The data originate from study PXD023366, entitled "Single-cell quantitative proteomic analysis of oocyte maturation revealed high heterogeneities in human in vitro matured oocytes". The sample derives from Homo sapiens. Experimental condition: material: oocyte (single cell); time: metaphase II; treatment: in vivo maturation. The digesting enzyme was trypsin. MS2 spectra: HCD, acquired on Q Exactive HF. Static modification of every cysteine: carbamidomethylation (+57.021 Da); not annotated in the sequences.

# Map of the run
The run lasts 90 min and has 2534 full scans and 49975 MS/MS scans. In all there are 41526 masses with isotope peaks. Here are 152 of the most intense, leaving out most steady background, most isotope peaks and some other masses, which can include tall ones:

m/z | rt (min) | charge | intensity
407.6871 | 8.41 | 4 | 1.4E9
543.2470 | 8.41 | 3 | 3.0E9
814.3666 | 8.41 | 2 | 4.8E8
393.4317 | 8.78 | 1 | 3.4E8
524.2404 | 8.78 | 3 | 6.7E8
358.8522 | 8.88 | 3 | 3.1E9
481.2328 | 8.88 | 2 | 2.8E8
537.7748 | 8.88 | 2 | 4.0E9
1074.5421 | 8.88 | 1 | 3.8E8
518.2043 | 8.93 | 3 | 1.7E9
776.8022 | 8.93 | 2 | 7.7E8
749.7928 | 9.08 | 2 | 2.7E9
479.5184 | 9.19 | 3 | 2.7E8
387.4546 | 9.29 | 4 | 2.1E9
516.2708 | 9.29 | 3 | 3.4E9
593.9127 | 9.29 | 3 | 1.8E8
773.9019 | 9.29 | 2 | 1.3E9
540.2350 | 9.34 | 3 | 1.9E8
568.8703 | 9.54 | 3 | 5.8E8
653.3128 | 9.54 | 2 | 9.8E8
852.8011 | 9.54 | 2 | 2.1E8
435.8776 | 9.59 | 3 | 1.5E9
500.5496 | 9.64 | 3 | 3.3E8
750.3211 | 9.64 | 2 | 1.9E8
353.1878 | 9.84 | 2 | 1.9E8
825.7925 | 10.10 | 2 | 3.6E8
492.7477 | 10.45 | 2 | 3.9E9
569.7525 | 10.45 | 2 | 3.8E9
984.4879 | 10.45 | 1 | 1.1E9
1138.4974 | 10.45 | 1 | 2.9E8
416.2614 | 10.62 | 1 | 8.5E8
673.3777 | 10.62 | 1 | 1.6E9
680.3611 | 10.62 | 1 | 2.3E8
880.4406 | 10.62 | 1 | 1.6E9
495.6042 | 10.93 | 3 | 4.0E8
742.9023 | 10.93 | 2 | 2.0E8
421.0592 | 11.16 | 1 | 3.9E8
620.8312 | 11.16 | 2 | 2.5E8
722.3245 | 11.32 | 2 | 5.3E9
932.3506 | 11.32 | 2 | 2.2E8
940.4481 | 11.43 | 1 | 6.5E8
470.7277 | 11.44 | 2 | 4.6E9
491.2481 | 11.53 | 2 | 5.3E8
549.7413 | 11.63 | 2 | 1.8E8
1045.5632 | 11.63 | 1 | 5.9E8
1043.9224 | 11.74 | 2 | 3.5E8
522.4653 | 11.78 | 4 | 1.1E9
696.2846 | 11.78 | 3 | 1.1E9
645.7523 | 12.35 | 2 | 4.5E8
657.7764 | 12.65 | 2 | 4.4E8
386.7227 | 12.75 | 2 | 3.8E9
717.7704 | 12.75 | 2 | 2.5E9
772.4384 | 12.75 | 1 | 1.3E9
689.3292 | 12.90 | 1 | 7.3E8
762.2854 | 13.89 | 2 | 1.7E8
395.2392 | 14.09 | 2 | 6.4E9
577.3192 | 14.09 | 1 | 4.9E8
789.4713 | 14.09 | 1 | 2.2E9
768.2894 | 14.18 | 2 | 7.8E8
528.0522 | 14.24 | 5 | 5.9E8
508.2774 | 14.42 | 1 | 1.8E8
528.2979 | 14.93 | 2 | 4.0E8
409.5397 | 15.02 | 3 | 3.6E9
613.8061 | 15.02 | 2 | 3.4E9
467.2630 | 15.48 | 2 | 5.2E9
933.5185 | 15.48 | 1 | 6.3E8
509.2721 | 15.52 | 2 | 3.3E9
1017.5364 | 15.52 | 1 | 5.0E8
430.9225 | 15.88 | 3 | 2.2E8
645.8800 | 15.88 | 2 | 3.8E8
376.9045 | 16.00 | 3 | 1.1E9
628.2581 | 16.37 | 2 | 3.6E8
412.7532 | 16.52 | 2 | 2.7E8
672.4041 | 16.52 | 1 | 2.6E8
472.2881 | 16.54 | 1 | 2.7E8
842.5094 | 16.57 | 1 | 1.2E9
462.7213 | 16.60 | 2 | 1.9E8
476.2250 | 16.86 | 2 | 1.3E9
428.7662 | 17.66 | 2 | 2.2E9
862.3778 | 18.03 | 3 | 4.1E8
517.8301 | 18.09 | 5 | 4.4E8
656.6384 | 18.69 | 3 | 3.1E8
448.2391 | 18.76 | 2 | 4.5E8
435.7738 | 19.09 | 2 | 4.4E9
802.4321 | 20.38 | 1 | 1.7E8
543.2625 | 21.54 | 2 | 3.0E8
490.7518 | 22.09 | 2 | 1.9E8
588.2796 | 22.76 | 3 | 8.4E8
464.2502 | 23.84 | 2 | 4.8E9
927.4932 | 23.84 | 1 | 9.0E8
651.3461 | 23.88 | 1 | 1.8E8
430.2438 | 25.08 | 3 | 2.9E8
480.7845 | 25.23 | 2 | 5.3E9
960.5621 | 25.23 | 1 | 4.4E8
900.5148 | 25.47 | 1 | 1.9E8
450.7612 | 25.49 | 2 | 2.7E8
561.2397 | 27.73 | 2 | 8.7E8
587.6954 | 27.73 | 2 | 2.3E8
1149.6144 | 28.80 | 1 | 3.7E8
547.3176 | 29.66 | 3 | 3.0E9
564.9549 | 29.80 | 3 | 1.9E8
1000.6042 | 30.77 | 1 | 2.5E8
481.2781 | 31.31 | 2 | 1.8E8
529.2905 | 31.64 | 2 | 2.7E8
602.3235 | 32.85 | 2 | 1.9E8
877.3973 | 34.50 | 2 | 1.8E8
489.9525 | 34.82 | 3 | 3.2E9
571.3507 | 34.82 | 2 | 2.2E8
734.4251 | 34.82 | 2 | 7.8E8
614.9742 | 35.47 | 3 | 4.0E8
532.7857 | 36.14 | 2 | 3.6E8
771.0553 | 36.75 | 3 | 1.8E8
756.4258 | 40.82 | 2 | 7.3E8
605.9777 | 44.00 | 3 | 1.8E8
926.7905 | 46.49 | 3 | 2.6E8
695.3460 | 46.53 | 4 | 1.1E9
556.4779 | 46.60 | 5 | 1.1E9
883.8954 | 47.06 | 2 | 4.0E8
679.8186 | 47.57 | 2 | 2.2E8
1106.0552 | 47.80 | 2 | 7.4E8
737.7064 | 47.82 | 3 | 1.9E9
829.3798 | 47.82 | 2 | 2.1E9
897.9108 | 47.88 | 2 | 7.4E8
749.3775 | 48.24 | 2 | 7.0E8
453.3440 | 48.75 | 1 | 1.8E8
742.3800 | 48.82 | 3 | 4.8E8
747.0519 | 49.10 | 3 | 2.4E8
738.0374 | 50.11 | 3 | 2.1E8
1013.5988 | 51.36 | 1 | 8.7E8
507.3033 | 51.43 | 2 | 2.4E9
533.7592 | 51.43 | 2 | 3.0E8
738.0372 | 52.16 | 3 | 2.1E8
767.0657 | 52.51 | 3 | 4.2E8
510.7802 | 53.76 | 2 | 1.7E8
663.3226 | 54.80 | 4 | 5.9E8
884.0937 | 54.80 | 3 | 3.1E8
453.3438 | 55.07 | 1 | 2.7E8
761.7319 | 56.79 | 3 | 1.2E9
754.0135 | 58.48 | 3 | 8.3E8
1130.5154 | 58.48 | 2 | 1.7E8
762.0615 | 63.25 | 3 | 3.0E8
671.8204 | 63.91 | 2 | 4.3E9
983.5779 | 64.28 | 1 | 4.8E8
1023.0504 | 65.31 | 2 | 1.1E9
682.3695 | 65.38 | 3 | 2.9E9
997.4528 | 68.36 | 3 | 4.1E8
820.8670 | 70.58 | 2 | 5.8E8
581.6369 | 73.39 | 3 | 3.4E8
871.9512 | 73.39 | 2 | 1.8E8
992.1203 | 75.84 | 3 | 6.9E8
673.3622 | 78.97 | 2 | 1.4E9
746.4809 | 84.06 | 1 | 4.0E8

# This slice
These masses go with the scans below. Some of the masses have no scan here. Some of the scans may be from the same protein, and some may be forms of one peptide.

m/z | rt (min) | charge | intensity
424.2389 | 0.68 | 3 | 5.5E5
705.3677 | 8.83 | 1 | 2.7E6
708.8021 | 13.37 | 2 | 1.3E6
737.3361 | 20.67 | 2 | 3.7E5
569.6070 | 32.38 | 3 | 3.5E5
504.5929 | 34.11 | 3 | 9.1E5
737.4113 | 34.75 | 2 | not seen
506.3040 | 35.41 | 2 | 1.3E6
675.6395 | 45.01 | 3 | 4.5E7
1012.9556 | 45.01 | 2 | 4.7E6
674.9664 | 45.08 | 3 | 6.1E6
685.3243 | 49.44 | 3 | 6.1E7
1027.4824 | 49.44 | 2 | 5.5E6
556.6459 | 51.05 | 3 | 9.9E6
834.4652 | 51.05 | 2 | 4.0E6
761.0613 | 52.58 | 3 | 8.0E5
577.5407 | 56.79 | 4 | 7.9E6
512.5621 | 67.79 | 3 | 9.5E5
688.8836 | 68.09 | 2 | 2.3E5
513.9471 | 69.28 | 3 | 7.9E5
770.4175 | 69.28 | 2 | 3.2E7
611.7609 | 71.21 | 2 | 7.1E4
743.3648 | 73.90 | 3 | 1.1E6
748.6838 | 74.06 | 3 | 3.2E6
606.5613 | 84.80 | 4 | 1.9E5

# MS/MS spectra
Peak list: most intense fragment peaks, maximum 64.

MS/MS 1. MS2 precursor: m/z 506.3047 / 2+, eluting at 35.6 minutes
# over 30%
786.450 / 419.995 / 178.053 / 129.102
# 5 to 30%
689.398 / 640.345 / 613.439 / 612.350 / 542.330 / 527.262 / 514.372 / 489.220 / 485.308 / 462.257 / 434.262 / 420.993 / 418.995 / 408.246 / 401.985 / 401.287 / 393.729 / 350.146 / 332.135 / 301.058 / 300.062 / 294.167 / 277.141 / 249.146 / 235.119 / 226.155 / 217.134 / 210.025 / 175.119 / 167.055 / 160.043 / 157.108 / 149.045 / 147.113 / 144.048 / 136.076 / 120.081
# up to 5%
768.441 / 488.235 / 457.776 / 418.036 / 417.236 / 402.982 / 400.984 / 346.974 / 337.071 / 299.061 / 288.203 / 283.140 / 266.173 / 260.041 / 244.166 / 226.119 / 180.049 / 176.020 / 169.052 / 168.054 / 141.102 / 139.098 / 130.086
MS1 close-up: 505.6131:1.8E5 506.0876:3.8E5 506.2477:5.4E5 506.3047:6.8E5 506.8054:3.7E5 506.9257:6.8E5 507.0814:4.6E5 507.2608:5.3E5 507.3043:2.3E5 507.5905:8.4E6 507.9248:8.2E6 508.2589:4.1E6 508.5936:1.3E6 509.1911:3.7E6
Explained peaks:
m/z 129.10: y1-H2O
m/z 786.45: y7
m/z 226.16: b2
m/z 542.33: y5
m/z 393.73: y7^2+
m/z 689.40: y6
m/z 640.35: internal PFGPQI
m/z 120.08: immonium F
m/z 147.11: y1
m/z 485.31: y4
m/z 527.26: internal PFGPQ
m/z 130.09: y1-NH3
m/z 457.78: y8^2+
m/z 283.14: internal GPQ
Best hit: PKPFGPQIK (prob. 99%)

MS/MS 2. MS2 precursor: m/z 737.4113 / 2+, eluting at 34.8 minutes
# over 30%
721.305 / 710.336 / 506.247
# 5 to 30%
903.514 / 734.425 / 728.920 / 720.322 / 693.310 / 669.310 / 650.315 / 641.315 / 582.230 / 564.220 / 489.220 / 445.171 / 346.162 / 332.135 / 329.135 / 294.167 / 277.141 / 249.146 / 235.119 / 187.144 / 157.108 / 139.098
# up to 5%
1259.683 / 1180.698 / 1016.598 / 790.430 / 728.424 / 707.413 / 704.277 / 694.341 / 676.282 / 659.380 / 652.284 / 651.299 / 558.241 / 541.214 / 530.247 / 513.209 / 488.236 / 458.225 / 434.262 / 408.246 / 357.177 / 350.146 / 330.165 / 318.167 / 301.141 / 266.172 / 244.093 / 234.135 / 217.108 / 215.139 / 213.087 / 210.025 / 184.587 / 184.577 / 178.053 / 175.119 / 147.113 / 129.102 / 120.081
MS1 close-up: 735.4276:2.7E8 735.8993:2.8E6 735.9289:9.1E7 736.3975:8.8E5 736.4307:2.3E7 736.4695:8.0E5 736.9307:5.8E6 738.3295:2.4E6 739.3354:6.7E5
Explained peaks:
m/z 187.14: a2
m/z 903.51: y8
m/z 215.14: b2
m/z 790.43: y7
m/z 1259.68: y11
m/z 129.10: y1-H2O
m/z 1016.60: y9
m/z 147.11: y1
m/z 330.17: b3
m/z 458.23: b4
Best hit: TIDQLLADESLKK (prob. 90%)

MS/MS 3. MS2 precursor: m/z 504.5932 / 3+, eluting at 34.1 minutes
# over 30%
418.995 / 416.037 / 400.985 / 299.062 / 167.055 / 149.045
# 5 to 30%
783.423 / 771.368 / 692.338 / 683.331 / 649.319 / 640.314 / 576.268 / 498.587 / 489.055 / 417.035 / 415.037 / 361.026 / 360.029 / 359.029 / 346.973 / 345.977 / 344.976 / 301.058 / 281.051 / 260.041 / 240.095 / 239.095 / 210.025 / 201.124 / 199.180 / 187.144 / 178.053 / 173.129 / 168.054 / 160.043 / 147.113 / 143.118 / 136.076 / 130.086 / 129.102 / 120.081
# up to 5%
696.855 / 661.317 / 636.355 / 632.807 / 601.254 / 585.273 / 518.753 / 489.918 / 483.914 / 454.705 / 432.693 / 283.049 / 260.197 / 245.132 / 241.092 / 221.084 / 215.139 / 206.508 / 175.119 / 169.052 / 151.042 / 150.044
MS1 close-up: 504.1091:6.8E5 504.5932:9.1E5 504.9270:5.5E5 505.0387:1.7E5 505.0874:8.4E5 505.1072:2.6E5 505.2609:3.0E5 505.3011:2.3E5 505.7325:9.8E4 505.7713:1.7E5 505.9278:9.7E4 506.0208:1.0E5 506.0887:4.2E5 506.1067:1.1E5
Explained peaks: nothing assigned
Best hit: none found

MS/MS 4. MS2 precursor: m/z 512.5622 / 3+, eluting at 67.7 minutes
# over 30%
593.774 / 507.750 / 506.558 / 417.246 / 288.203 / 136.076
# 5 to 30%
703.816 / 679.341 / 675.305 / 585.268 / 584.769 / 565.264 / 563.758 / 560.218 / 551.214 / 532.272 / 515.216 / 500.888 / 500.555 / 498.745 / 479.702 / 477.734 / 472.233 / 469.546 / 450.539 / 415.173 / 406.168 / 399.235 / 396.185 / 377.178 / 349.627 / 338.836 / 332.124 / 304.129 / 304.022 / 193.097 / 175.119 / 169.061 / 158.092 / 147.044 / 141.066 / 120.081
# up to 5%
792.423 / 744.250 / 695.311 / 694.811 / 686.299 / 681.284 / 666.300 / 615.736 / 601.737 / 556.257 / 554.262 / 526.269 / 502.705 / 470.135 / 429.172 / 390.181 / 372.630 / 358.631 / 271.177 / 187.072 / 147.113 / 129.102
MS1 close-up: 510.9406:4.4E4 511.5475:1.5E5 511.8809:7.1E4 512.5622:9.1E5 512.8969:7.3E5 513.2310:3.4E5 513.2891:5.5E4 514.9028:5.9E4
Explained peaks: nothing assigned
Best hit: unassigned

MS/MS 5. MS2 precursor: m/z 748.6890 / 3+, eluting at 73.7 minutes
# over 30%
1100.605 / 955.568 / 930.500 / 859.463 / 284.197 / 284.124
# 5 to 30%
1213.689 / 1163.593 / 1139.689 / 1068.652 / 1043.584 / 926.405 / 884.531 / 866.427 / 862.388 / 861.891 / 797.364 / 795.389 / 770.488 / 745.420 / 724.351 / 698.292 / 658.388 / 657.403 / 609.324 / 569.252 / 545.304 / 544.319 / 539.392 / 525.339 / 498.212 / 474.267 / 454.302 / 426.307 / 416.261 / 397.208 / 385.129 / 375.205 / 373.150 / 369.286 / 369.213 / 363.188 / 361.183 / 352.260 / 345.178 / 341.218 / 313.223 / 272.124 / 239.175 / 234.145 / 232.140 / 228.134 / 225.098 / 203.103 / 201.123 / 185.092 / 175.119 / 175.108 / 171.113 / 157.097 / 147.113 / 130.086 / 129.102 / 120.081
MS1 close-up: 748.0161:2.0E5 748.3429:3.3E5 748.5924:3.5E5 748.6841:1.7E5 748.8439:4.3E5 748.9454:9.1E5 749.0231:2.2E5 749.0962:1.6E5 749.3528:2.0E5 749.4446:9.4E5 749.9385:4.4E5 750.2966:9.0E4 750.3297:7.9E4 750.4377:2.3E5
Explained peaks:
m/z 120.08: immonium F
m/z 130.09: y1-NH3
m/z 147.11: y1
m/z 375.21: y3
m/z 129.10: y1-H2O
m/z 175.11: a2
m/z 185.09: b2-H2O
m/z 272.12: b3-H2O
m/z 203.10: b2
m/z 862.39: y7-NH3
Best hit: TTSLILDTPQAADLDEFPMK plus a potassium ion in place of a proton (+37.956 Da), site not determined (prob. 25%) / other (prob. 75%)

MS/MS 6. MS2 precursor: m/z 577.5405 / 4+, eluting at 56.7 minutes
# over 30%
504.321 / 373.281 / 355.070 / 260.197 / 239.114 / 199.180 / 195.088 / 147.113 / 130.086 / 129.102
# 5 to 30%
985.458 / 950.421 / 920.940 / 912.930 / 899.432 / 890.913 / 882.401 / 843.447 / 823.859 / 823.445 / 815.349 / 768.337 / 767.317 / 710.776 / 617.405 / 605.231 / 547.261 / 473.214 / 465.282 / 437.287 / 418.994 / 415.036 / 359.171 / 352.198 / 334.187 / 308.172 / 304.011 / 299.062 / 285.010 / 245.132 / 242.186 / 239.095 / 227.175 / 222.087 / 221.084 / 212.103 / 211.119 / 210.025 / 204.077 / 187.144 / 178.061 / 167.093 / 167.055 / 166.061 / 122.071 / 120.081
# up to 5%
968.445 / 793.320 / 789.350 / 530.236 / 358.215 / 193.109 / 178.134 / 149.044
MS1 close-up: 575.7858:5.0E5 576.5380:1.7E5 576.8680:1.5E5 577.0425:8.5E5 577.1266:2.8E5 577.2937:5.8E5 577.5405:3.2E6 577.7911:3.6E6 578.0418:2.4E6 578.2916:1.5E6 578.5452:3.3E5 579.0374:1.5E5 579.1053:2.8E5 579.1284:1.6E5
Explained peaks:
m/z 199.18: a2
m/z 147.11: y1
m/z 239.11: internal TH
m/z 260.20: y2
m/z 130.09: y1-NH3
m/z 129.10: y1-H2O
m/z 504.32: y4
m/z 373.28: y3
m/z 120.08: immonium F
m/z 227.18: b2
m/z 617.41: y5
m/z 212.10: internal PN
m/z 211.12: internal TH-CO
m/z 352.20: internal ITH
m/z 245.13: internal IM
m/z 334.19: internal ITH-H2O
m/z 242.19: y2-H2O
m/z 985.46: y8
m/z 465.28: b4
m/z 359.17: internal PNF
m/z 437.29: a4
m/z 823.45: b7
m/z 473.21: internal PNFN
m/z 187.14: y3^2+
m/z 912.93: y16-H2O^2+
m/z 358.22: internal IML
m/z 530.24: internal PNFNG
Best hit: IITHPNFNGNTLDNDIMLIK plus an aluminium ion in place of three protons (+23.958 Da), site not determined (prob. 40%) / other (prob. 60%)

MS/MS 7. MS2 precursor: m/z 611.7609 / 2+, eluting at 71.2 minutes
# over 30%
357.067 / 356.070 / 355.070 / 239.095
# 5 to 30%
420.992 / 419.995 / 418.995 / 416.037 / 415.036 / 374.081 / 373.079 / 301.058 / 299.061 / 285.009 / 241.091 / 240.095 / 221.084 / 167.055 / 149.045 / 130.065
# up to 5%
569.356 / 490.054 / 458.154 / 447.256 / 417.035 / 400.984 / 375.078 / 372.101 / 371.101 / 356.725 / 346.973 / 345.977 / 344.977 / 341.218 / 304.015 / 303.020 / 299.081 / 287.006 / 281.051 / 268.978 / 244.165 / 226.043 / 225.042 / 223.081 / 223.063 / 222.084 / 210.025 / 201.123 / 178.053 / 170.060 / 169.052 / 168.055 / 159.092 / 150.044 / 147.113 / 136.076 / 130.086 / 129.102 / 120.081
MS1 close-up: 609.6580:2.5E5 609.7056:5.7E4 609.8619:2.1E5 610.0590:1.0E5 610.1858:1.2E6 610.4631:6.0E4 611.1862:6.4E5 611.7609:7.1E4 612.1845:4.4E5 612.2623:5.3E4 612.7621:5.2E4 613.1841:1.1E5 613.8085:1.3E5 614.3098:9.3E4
Explained peaks: nothing assigned
Best hit: none found

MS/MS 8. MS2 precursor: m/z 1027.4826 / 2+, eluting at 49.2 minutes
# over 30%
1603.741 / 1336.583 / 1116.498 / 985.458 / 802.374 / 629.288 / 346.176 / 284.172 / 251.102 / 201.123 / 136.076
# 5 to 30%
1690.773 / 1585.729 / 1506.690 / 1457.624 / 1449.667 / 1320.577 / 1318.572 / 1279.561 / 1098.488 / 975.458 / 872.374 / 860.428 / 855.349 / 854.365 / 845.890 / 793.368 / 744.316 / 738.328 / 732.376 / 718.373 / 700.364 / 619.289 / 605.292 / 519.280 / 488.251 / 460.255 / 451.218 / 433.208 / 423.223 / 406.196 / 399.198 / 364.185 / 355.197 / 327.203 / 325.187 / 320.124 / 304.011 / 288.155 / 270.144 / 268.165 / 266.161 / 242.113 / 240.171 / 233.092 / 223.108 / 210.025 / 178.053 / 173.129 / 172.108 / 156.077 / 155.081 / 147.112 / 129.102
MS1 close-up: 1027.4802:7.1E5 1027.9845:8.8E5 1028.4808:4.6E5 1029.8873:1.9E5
Explained peaks:
m/z 802.37: y14^2+
m/z 1336.58: y11
m/z 1603.74: y14
m/z 284.17: y2
m/z 136.08: immonium Y
m/z 346.18: b3-H2O
m/z 251.10: b2
m/z 1116.50: y9
m/z 985.46: y8
m/z 629.29: y5
m/z 201.12: internal SL
m/z 451.22: b4
m/z 793.37: y14-H2O^2+
m/z 155.08: internal PG
m/z 872.37: y7
m/z 1279.56: y10
m/z 433.21: b4-H2O
m/z 845.89: y15^2+
m/z 744.32: y6
m/z 288.16: internal SLS
m/z 223.11: a2
m/z 1506.69: y13
m/z 268.17: internal PGI
m/z 266.16: y2-H2O
m/z 855.35: y7-NH3
m/z 242.11: internal SPG
m/z 233.09: b2-H2O
m/z 1318.57: y11-H2O
m/z 399.20: y3
m/z 619.29: internal PGIGYM
m/z 1585.73: y14-H2O
m/z 355.20: internal LSPG
m/z 270.14: internal SLS-H2O
m/z 364.19: b3
m/z 173.13: internal SL-CO
m/z 718.37: b7
m/z 854.37: y7-H2O
m/z 325.19: internal PGIG
m/z 488.25: internal PGIGY
m/z 700.36: b7-H2O
m/z 1449.67: y12
m/z 147.11: y1
m/z 1690.77: y15
m/z 129.10: y1-H2O
m/z 423.22: a4
m/z 1098.49: y9-H2O
m/z 605.29: b6
Best hit: YSLSPGIGYMIQDTEDHK (prob. 99%)

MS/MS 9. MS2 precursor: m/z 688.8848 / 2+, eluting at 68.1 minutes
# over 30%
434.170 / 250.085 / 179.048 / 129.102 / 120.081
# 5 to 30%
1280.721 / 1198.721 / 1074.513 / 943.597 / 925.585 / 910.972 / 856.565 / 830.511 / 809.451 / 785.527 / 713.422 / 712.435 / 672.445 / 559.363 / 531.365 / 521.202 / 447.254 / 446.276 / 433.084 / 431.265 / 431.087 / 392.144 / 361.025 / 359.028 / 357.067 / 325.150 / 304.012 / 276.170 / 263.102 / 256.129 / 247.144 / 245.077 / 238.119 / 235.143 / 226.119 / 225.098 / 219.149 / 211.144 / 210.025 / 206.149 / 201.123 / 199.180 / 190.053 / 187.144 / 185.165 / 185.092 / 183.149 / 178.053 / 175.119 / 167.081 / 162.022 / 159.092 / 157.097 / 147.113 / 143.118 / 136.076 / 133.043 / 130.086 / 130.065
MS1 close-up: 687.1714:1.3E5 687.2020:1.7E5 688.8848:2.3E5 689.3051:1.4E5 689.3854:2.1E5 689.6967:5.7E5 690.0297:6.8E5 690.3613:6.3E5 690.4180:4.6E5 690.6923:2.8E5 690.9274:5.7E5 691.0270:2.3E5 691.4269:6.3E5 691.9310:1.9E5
Explained peaks:
m/z 179.05: y1
m/z 120.08: immonium F
m/z 434.17: y4
m/z 250.09: y2
m/z 943.60: b9
m/z 856.57: b8
m/z 133.04: immonium C(cam)
m/z 672.45: b6
m/z 521.20: y5
m/z 785.53: b7
m/z 238.12: internal ASP-H2O
m/z 559.36: b5
m/z 256.13: internal ASP
m/z 925.59: b9-H2O
m/z 446.28: b4
m/z 1198.72: b12
m/z 531.37: a5
m/z 431.27: internal GFLL
Best hit: KGFLLLLASPSAC (prob. 99%)

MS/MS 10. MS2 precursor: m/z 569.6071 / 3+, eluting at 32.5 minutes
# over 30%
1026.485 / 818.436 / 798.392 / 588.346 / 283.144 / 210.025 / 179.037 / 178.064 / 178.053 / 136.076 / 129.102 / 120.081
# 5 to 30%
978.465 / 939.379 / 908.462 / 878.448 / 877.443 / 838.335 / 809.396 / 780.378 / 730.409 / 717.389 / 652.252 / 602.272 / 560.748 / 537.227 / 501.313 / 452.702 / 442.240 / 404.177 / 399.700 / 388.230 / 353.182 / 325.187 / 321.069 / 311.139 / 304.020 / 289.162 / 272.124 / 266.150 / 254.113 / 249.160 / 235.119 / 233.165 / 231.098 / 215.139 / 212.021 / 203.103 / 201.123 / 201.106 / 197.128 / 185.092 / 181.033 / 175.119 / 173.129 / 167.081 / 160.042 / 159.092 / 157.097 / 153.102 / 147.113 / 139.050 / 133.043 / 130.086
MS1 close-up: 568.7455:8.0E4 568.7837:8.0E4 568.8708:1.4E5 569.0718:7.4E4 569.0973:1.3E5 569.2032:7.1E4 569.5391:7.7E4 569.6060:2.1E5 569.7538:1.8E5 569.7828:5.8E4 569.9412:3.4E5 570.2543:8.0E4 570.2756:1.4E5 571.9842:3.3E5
Explained peaks:
m/z 136.08: immonium Y
m/z 120.08: immonium F
m/z 129.10: y1-H2O
m/z 283.14: a2
m/z 798.39: y7
m/z 1026.49: y9
m/z 147.11: y1
m/z 254.11: internal SPS-H2O
m/z 133.04: immonium C(cam)
m/z 311.14: b2
m/z 130.09: y1-NH3
m/z 399.70: y7^2+
m/z 602.27: y5
m/z 442.24: y4
m/z 272.12: internal SPS
m/z 780.38: y7-H2O
Best hit: YFSPSVPMPVCHTGK (prob. 90%)
Probable co-eluting peptide: CCTESLVNR, 2+, precursor 569.75. Ions: y1 175.12, y2 289.16, b2 321.07, y3 388.23, y4 501.31, y5 588.35, y6 717.39, y7 818.44, y8 978.47

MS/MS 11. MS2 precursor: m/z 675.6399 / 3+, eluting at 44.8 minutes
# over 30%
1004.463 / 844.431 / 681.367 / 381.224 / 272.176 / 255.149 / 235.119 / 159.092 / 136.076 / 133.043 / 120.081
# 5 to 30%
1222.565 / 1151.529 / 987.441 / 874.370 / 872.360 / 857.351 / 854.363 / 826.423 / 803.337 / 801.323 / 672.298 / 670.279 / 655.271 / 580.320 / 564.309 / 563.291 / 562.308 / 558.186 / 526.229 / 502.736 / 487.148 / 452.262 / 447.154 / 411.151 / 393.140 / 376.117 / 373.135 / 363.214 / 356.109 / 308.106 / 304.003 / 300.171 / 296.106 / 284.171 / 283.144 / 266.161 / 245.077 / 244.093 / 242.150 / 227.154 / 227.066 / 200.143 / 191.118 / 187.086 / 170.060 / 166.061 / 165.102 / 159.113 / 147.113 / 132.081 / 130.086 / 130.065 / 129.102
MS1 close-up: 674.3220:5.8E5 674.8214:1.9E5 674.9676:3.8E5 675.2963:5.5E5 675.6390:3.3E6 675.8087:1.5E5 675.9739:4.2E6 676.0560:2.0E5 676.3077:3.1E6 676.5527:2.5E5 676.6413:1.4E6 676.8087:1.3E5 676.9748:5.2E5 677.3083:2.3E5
Explained peaks:
m/z 120.08: immonium F
m/z 381.22: y3
m/z 272.18: a2
m/z 159.09: immonium W
m/z 844.43: y7
m/z 681.37: y6
m/z 1004.46: y8
m/z 136.08: immonium Y
m/z 133.04: immonium C(cam)
m/z 235.12: internal PH
m/z 452.26: y4
m/z 1151.53: y9
m/z 300.17: b2
m/z 373.14: internal QDE
m/z 284.17: y2
m/z 363.21: y3-H2O
m/z 580.32: y5
m/z 1222.57: y10
m/z 129.10: y1-H2O
m/z 147.11: y1
m/z 245.08: internal DE
m/z 874.37: b7
m/z 563.29: y5-NH3
m/z 266.16: y2-H2O
m/z 376.12: internal DEM
m/z 672.30: b5
m/z 447.15: internal DEMA
m/z 857.35: b7-NH3
m/z 244.09: internal QD
m/z 826.42: y7-H2O
m/z 655.27: b5-NH3
m/z 502.74: y8^2+
m/z 130.09: y1-NH3
m/z 803.34: b6
m/z 308.11: internal FC
m/z 191.12: y3^2+
m/z 227.07: internal DE-H2O
m/z 854.36: y14-H2O^2+
m/z 987.44: y8-NH3
m/z 526.23: b4-NH3
m/z 242.15: internal LQ
Best hit: WLQDEMAFCYTQAPHK (prob. 99%)

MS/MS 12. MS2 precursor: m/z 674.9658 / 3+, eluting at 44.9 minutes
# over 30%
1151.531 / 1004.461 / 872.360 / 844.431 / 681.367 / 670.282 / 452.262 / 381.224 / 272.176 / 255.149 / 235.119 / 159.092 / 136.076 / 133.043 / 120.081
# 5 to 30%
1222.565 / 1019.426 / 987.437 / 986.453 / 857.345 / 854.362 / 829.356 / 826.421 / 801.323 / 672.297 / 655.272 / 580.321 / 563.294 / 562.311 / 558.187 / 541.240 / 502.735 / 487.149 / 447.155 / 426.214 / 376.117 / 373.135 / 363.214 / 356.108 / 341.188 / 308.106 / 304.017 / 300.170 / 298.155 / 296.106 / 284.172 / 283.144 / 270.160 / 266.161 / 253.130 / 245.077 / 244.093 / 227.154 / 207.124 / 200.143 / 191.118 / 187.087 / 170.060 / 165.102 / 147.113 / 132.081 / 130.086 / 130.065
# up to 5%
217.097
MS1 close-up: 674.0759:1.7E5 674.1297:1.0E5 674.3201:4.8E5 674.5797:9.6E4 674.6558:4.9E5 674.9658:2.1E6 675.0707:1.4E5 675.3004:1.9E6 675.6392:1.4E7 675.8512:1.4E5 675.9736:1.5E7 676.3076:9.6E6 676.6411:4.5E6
Explained peaks:
m/z 120.08: immonium F
m/z 381.22: y3
m/z 844.43: y7
m/z 681.37: y6
m/z 1004.46: y8
m/z 159.09: immonium W
m/z 272.18: a2
m/z 136.08: immonium Y
m/z 872.36: b7
m/z 133.04: immonium C(cam)
m/z 1151.53: y9
m/z 452.26: y4
m/z 235.12: internal PH
m/z 801.32: b6
m/z 284.17: y2
m/z 1222.57: y10
m/z 580.32: y5
m/z 363.21: y3-H2O
m/z 563.29: y5-NH3
m/z 300.17: b2
m/z 266.16: y2-H2O
m/z 308.11: internal FC
m/z 147.11: y1
m/z 502.74: y8^2+
m/z 826.42: y7-H2O
m/z 1019.43: b8
m/z 986.45: y8-H2O
m/z 207.12: internal PH-CO
m/z 341.19: y6^2+
m/z 191.12: y3^2+
m/z 987.44: y8-NH3
m/z 130.09: y1-NH3
Best hit: WLQD[Dehydrated]EM[Oxidation]AFCYTQAPHK (prob. 50%) / WLQDE[Dehydrated]M[Oxidation]AFCYTQAPHK (prob. 40%)

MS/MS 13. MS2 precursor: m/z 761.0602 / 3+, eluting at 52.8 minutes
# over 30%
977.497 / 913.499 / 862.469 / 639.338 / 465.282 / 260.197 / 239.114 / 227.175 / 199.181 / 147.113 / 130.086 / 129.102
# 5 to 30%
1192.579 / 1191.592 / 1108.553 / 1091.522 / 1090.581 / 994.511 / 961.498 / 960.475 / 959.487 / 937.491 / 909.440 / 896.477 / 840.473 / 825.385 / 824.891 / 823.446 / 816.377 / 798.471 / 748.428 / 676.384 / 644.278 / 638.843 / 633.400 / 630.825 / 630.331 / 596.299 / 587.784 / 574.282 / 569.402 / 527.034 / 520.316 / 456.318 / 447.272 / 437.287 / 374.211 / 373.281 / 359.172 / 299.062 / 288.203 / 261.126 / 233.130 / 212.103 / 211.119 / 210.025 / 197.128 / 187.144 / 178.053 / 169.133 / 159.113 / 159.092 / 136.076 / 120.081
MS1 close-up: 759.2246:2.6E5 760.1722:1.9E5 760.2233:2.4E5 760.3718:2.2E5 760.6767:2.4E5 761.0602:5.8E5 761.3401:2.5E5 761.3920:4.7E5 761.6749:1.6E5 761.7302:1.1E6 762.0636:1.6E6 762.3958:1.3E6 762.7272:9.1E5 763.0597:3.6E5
Explained peaks:
m/z 199.18: a2
m/z 977.50: y8
m/z 147.11: y1
m/z 913.50: y8-CH4SO
m/z 465.28: b4
m/z 227.18: b2
m/z 130.09: y1-NH3
m/z 239.11: internal TH
m/z 260.20: y2
m/z 129.10: y1-H2O
m/z 862.47: y7
m/z 373.28: y3
m/z 633.40: y5
m/z 437.29: a4
m/z 520.32: y4
m/z 1108.55: b10
m/z 937.49: b8
m/z 994.51: b9
m/z 120.08: immonium F
m/z 823.45: b7
m/z 960.48: y8-NH3
m/z 212.10: internal PN
m/z 825.39: b15^2+ iso1
m/z 959.49: y8-H2O
m/z 748.43: y6
m/z 798.47: y7-CH4SO
m/z 456.32: y4-CH4SO
m/z 824.89: b15^2+
m/z 211.12: internal TH-CO
m/z 261.13: internal IM[Oxidation]
m/z 169.13: internal T[Dehydrated]L-CO
m/z 569.40: y5-CH4SO
m/z 596.30: b11^2+
m/z 676.38: b6
m/z 1091.52: b10-NH3
m/z 644.28: internal PNFNGN
m/z 447.27: b4-H2O
m/z 1191.59: b11
m/z 187.14: y3^2+
m/z 816.38: b15-NH3^2+
m/z 374.21: internal IM[Oxidation]L
m/z 1090.58: y9
m/z 197.13: internal T[Dehydrated]L
m/z 359.17: internal PNF
m/z 233.13: internal IM[Oxidation]-CO
m/z 587.78: b11-NH3^2+
Best hit: IITHPNFNGNT[Dehydrated]LDNDIM[Oxidation]LIK (prob. 90%)

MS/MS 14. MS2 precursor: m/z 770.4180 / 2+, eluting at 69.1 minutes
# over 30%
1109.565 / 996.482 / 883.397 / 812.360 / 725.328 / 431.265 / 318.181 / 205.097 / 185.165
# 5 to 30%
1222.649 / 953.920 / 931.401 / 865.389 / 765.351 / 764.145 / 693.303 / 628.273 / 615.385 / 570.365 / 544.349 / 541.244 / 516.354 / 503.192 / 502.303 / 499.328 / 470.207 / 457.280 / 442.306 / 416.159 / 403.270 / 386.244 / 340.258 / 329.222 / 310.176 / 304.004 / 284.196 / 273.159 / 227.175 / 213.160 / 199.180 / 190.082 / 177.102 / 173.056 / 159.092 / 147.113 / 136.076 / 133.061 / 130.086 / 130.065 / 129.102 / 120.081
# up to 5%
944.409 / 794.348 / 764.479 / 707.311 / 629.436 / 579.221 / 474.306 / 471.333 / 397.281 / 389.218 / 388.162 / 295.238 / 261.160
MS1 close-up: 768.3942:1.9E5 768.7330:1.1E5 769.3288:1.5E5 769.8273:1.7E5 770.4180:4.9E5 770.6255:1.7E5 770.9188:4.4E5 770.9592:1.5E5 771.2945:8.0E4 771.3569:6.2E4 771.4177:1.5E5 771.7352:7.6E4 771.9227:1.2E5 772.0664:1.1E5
Explained peaks:
m/z 318.18: b3
m/z 883.40: y8
m/z 725.33: y6
m/z 812.36: y7
m/z 996.48: y9
m/z 431.27: b4
m/z 1109.57: y10
m/z 205.10: b2
m/z 470.21: y3
m/z 516.35: a5
m/z 544.35: b5
m/z 403.27: a4
m/z 120.08: immonium F
m/z 227.18: internal LL
m/z 177.10: a2
m/z 541.24: y4
m/z 199.18: internal LL-CO
m/z 136.08: immonium Y
m/z 147.11: y1
m/z 1222.65: y11
m/z 129.10: y1-H2O
m/z 416.16: internal PSAC
m/z 340.26: internal LLL
m/z 310.18: y2
m/z 130.09: y1-NH3
m/z 865.39: y8-H2O
m/z 628.27: y5
m/z 794.35: y7-H2O
m/z 261.16: internal FL
m/z 579.22: internal PSACY
Best hit: GFLLLLASPSACYK (prob. 99%)

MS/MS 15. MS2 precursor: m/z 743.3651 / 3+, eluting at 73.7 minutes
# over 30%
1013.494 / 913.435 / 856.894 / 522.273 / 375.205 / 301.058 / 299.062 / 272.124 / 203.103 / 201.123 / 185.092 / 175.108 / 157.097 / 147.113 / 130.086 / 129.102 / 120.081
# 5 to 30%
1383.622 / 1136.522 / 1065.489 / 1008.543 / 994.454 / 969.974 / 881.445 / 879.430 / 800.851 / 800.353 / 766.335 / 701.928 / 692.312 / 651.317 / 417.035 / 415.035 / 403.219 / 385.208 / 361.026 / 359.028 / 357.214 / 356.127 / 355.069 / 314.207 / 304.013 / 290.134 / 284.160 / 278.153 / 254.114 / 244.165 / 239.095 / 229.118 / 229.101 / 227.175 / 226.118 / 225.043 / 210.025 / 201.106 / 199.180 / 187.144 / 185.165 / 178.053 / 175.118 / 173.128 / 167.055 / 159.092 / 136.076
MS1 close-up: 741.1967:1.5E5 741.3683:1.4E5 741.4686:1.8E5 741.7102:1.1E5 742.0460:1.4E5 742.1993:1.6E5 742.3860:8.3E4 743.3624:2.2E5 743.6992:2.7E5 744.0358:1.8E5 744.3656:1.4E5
Explained peaks: nothing assigned
Best hit: not identified

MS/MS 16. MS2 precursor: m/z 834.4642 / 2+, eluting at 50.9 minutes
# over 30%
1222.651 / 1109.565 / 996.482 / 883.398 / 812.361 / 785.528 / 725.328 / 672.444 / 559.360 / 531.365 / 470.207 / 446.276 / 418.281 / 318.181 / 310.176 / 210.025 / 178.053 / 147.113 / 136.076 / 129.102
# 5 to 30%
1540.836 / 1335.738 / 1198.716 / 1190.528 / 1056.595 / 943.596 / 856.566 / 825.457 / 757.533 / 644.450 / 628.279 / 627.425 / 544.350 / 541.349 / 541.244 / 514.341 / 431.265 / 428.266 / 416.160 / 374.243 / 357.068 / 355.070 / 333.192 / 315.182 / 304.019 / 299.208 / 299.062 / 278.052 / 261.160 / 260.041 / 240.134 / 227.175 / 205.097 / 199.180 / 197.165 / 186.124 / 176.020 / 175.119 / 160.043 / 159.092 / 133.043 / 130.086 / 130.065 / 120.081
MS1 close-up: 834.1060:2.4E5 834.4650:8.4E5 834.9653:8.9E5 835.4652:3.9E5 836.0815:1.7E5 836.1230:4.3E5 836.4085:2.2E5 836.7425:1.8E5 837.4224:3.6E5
Against scan 14, the neutral mass is about 128.09 Da heavier. Recurring here: scan 14's y4, y5, y6, y7, y8, y9, y10 and y11. Moved by the same mass: that scan's b2 to 333.19 (b3 here), b3 to 446.28 (b4 here), b4 to 559.36 (b5 here), b5 to 672.44 (b6 here).
Explained peaks:
m/z 883.40: y8
m/z 996.48: y9
m/z 725.33: y6
m/z 812.36: y7
m/z 1109.57: y10
m/z 129.10: y1-H2O
m/z 559.36: b5
m/z 672.44: b6
m/z 446.28: b4
m/z 470.21: y3
m/z 531.37: a5
m/z 136.08: immonium Y
m/z 1222.65: y11
m/z 785.53: b7
m/z 310.18: y2
m/z 147.11: y1
m/z 418.28: a4
m/z 318.18: internal GFL
m/z 943.60: b9
m/z 856.57: b8
m/z 644.45: a6
m/z 333.19: b3
m/z 431.27: internal GFLL
m/z 130.09: y1-NH3
m/z 541.24: y4
m/z 120.08: immonium F
m/z 315.18: b3-H2O
m/z 186.12: b2
m/z 261.16: internal FL
m/z 227.18: internal LL
m/z 757.53: a7
m/z 1335.74: y12
m/z 199.18: internal LL-CO
m/z 133.04: immonium C(cam)
m/z 416.16: internal PSAC
m/z 825.46: p-H2O^2+
m/z 374.24: internal FLL
m/z 205.10: internal GF
m/z 428.27: b4-H2O
m/z 1198.72: b12
m/z 628.28: y5
m/z 541.35: b5-H2O
Best hit: KGFLLLLASPSACYK (prob. 99%)

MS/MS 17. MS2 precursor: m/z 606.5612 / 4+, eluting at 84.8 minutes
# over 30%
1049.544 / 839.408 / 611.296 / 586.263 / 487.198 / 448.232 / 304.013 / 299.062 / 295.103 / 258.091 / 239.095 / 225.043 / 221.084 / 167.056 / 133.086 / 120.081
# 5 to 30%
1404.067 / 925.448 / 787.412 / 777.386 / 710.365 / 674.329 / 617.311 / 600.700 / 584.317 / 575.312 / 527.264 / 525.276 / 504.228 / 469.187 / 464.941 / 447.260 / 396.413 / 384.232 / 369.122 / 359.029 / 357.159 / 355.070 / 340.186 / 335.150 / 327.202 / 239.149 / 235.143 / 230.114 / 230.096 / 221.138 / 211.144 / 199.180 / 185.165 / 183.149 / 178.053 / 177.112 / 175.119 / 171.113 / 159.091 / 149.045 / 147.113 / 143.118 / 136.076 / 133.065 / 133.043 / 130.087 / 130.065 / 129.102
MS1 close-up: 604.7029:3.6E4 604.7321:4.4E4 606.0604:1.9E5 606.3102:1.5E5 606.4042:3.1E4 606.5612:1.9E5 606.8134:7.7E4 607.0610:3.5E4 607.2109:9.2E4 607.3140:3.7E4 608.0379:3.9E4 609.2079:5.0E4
Explained peaks:
m/z 1049.54: y8
m/z 611.30: y4
m/z 120.08: immonium F
m/z 586.26: internal PCTQV
m/z 487.20: internal PCTQ
m/z 448.23: y3
m/z 839.41: y6
m/z 674.33: b6
m/z 710.37: y5
m/z 136.08: immonium Y
m/z 357.16: internal PCV
m/z 504.23: internal PCVF
m/z 340.19: internal PLE
m/z 617.31: internal PCVFI
m/z 171.11: b2
m/z 335.15: y2
m/z 525.28: y8^2+
m/z 143.12: a2
m/z 175.12: y1
m/z 527.26: b5
m/z 133.04: immonium C(cam)
m/z 787.41: b7
Best hit: VAPCVFIPCTQVPLEVYLCR via the M+2 peak (prob. 99%)

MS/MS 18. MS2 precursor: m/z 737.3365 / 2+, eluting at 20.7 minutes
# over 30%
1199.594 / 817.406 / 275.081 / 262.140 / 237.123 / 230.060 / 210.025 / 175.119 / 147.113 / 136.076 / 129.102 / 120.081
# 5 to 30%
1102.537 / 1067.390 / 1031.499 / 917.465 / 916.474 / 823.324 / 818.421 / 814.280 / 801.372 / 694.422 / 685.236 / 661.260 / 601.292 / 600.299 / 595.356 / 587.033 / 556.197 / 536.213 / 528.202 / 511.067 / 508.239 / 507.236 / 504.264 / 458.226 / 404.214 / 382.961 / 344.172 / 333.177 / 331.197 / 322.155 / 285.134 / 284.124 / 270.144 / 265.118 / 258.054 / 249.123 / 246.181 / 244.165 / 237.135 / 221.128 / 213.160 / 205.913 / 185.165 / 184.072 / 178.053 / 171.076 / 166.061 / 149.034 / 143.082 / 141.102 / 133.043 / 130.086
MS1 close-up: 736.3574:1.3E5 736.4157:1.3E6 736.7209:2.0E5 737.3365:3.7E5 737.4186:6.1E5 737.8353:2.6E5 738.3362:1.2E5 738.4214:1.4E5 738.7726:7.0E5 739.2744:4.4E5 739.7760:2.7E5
Explained peaks:
m/z 129.10: y1-H2O
m/z 147.11: y1
m/z 275.08: b2
m/z 1199.59: y11
m/z 817.41: y7
m/z 262.14: y2
m/z 130.09: y1-NH3
m/z 600.30: y11^2+
m/z 258.05: b2-NH3
m/z 1031.50: y9
m/z 284.12: internal PAD
m/z 133.04: a1
m/z 916.47: y8
m/z 1102.54: y10
m/z 504.26: y4
Best hit: CNPADVGQQLEDK (prob. 99%)

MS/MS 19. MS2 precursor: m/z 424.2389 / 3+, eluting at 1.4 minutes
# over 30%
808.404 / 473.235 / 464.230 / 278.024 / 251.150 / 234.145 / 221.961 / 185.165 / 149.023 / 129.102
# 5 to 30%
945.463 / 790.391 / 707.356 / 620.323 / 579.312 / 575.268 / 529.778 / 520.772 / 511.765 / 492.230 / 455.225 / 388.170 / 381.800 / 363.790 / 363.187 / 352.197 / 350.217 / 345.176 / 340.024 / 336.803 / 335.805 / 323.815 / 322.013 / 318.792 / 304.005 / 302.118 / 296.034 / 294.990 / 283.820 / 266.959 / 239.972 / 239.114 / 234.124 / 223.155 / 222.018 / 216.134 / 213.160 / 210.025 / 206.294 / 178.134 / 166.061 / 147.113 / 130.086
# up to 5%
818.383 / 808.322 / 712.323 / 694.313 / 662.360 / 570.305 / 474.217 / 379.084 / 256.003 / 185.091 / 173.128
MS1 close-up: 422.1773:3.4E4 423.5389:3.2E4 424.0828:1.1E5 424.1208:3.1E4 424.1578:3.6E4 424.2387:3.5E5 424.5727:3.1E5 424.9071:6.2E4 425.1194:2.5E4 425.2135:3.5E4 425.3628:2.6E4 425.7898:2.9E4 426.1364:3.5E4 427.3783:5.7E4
Explained peaks:
m/z 185.17: a2
m/z 473.24: y8^2+
m/z 808.40: y7
m/z 251.15: internal LH
m/z 464.23: y8-H2O^2+
m/z 129.10: y1-H2O
m/z 234.15: y2
m/z 529.78: y9^2+
m/z 520.77: y9-H2O^2+
m/z 213.16: b2
m/z 579.31: y10^2+
m/z 707.36: y6
m/z 147.11: y1
m/z 223.16: internal LH-CO
m/z 350.22: internal VLH
m/z 216.13: y2-H2O
m/z 130.09: y1-NH3
m/z 790.39: y7-H2O
m/z 945.46: y8
m/z 239.11: internal HT
m/z 352.20: internal LHT
m/z 492.23: y4
m/z 345.18: y3-H2O
m/z 363.19: y3
m/z 620.32: y5
m/z 570.31: y10-H2O^2+
m/z 474.22: y4-H2O
Best hit: LVLHTSKEESK (prob. 99%)

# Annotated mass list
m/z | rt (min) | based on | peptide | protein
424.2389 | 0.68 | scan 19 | LVLHTSKEESK | PADI6
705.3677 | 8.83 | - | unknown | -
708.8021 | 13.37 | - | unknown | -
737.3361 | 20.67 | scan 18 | CNPADVGQQLEDK | PADI6
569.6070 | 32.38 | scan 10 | YFSPSVPMPVCHTGK | PLB1
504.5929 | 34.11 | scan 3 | unknown | -
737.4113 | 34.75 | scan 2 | TIDQLLADESLKK | PADI6
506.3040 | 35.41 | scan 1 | PKPFGPQIK | PADI6
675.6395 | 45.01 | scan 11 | WLQDEMAFCYTQAPHK | PADI6
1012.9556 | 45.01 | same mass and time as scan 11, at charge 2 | WLQDEMAFCYTQAPHK | PADI6
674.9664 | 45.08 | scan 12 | WLQD[Dehydrated]EM[Oxidation]AFCYTQAPHK (site uncertain) | PADI6
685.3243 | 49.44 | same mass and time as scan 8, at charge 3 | YSLSPGIGYMIQDTEDHK | PADI6
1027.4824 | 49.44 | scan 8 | YSLSPGIGYMIQDTEDHK | PADI6
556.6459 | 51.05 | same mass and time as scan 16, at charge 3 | KGFLLLLASPSACYK | PADI6
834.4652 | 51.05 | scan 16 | KGFLLLLASPSACYK | PADI6
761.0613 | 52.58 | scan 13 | IITHPNFNGNT[Dehydrated]LDNDIM[Oxidation]LIK | Trypsin (P00761) of Sus scrofa, a contaminant
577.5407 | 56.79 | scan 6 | IITHPNFNGNTLDNDIMLIK with an aluminium ion in place of three protons (+23.958 Da); the site is not settled (only a guess) | Trypsin (P00761) of Sus scrofa, a contaminant, if the peptide is right
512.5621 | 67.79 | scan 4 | unknown | -
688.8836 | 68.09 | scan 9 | KGFLLLLASPSAC | PADI6
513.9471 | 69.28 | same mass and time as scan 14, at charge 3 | GFLLLLASPSACYK | PADI6
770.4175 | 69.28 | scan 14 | GFLLLLASPSACYK | PADI6
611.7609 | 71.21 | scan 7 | unknown | -
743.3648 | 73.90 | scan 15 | unknown | -
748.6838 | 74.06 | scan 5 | TTSLILDTPQAADLDEFPMK with a potassium ion in place of a proton (+37.956 Da); the site is not settled (only a guess) | PADI6, if the peptide is right
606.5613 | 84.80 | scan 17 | VAPCVFIPCTQVPLEVYLCR via the M+2 peak | PADI6

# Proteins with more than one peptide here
- Scans 1, 2, 8, 9, 11, 12, 14, 16, 17, 18 and 19: 10 peptides of Inactive protein-arginine deiminase type-6 (PADI6, Q6TGC4). These scans cover residues 163-175, 208-218, 302-321, 356-371, 392-409, 498-512, 545-557 and 630-638 of its 694 residues. Scan 5 may belong here too.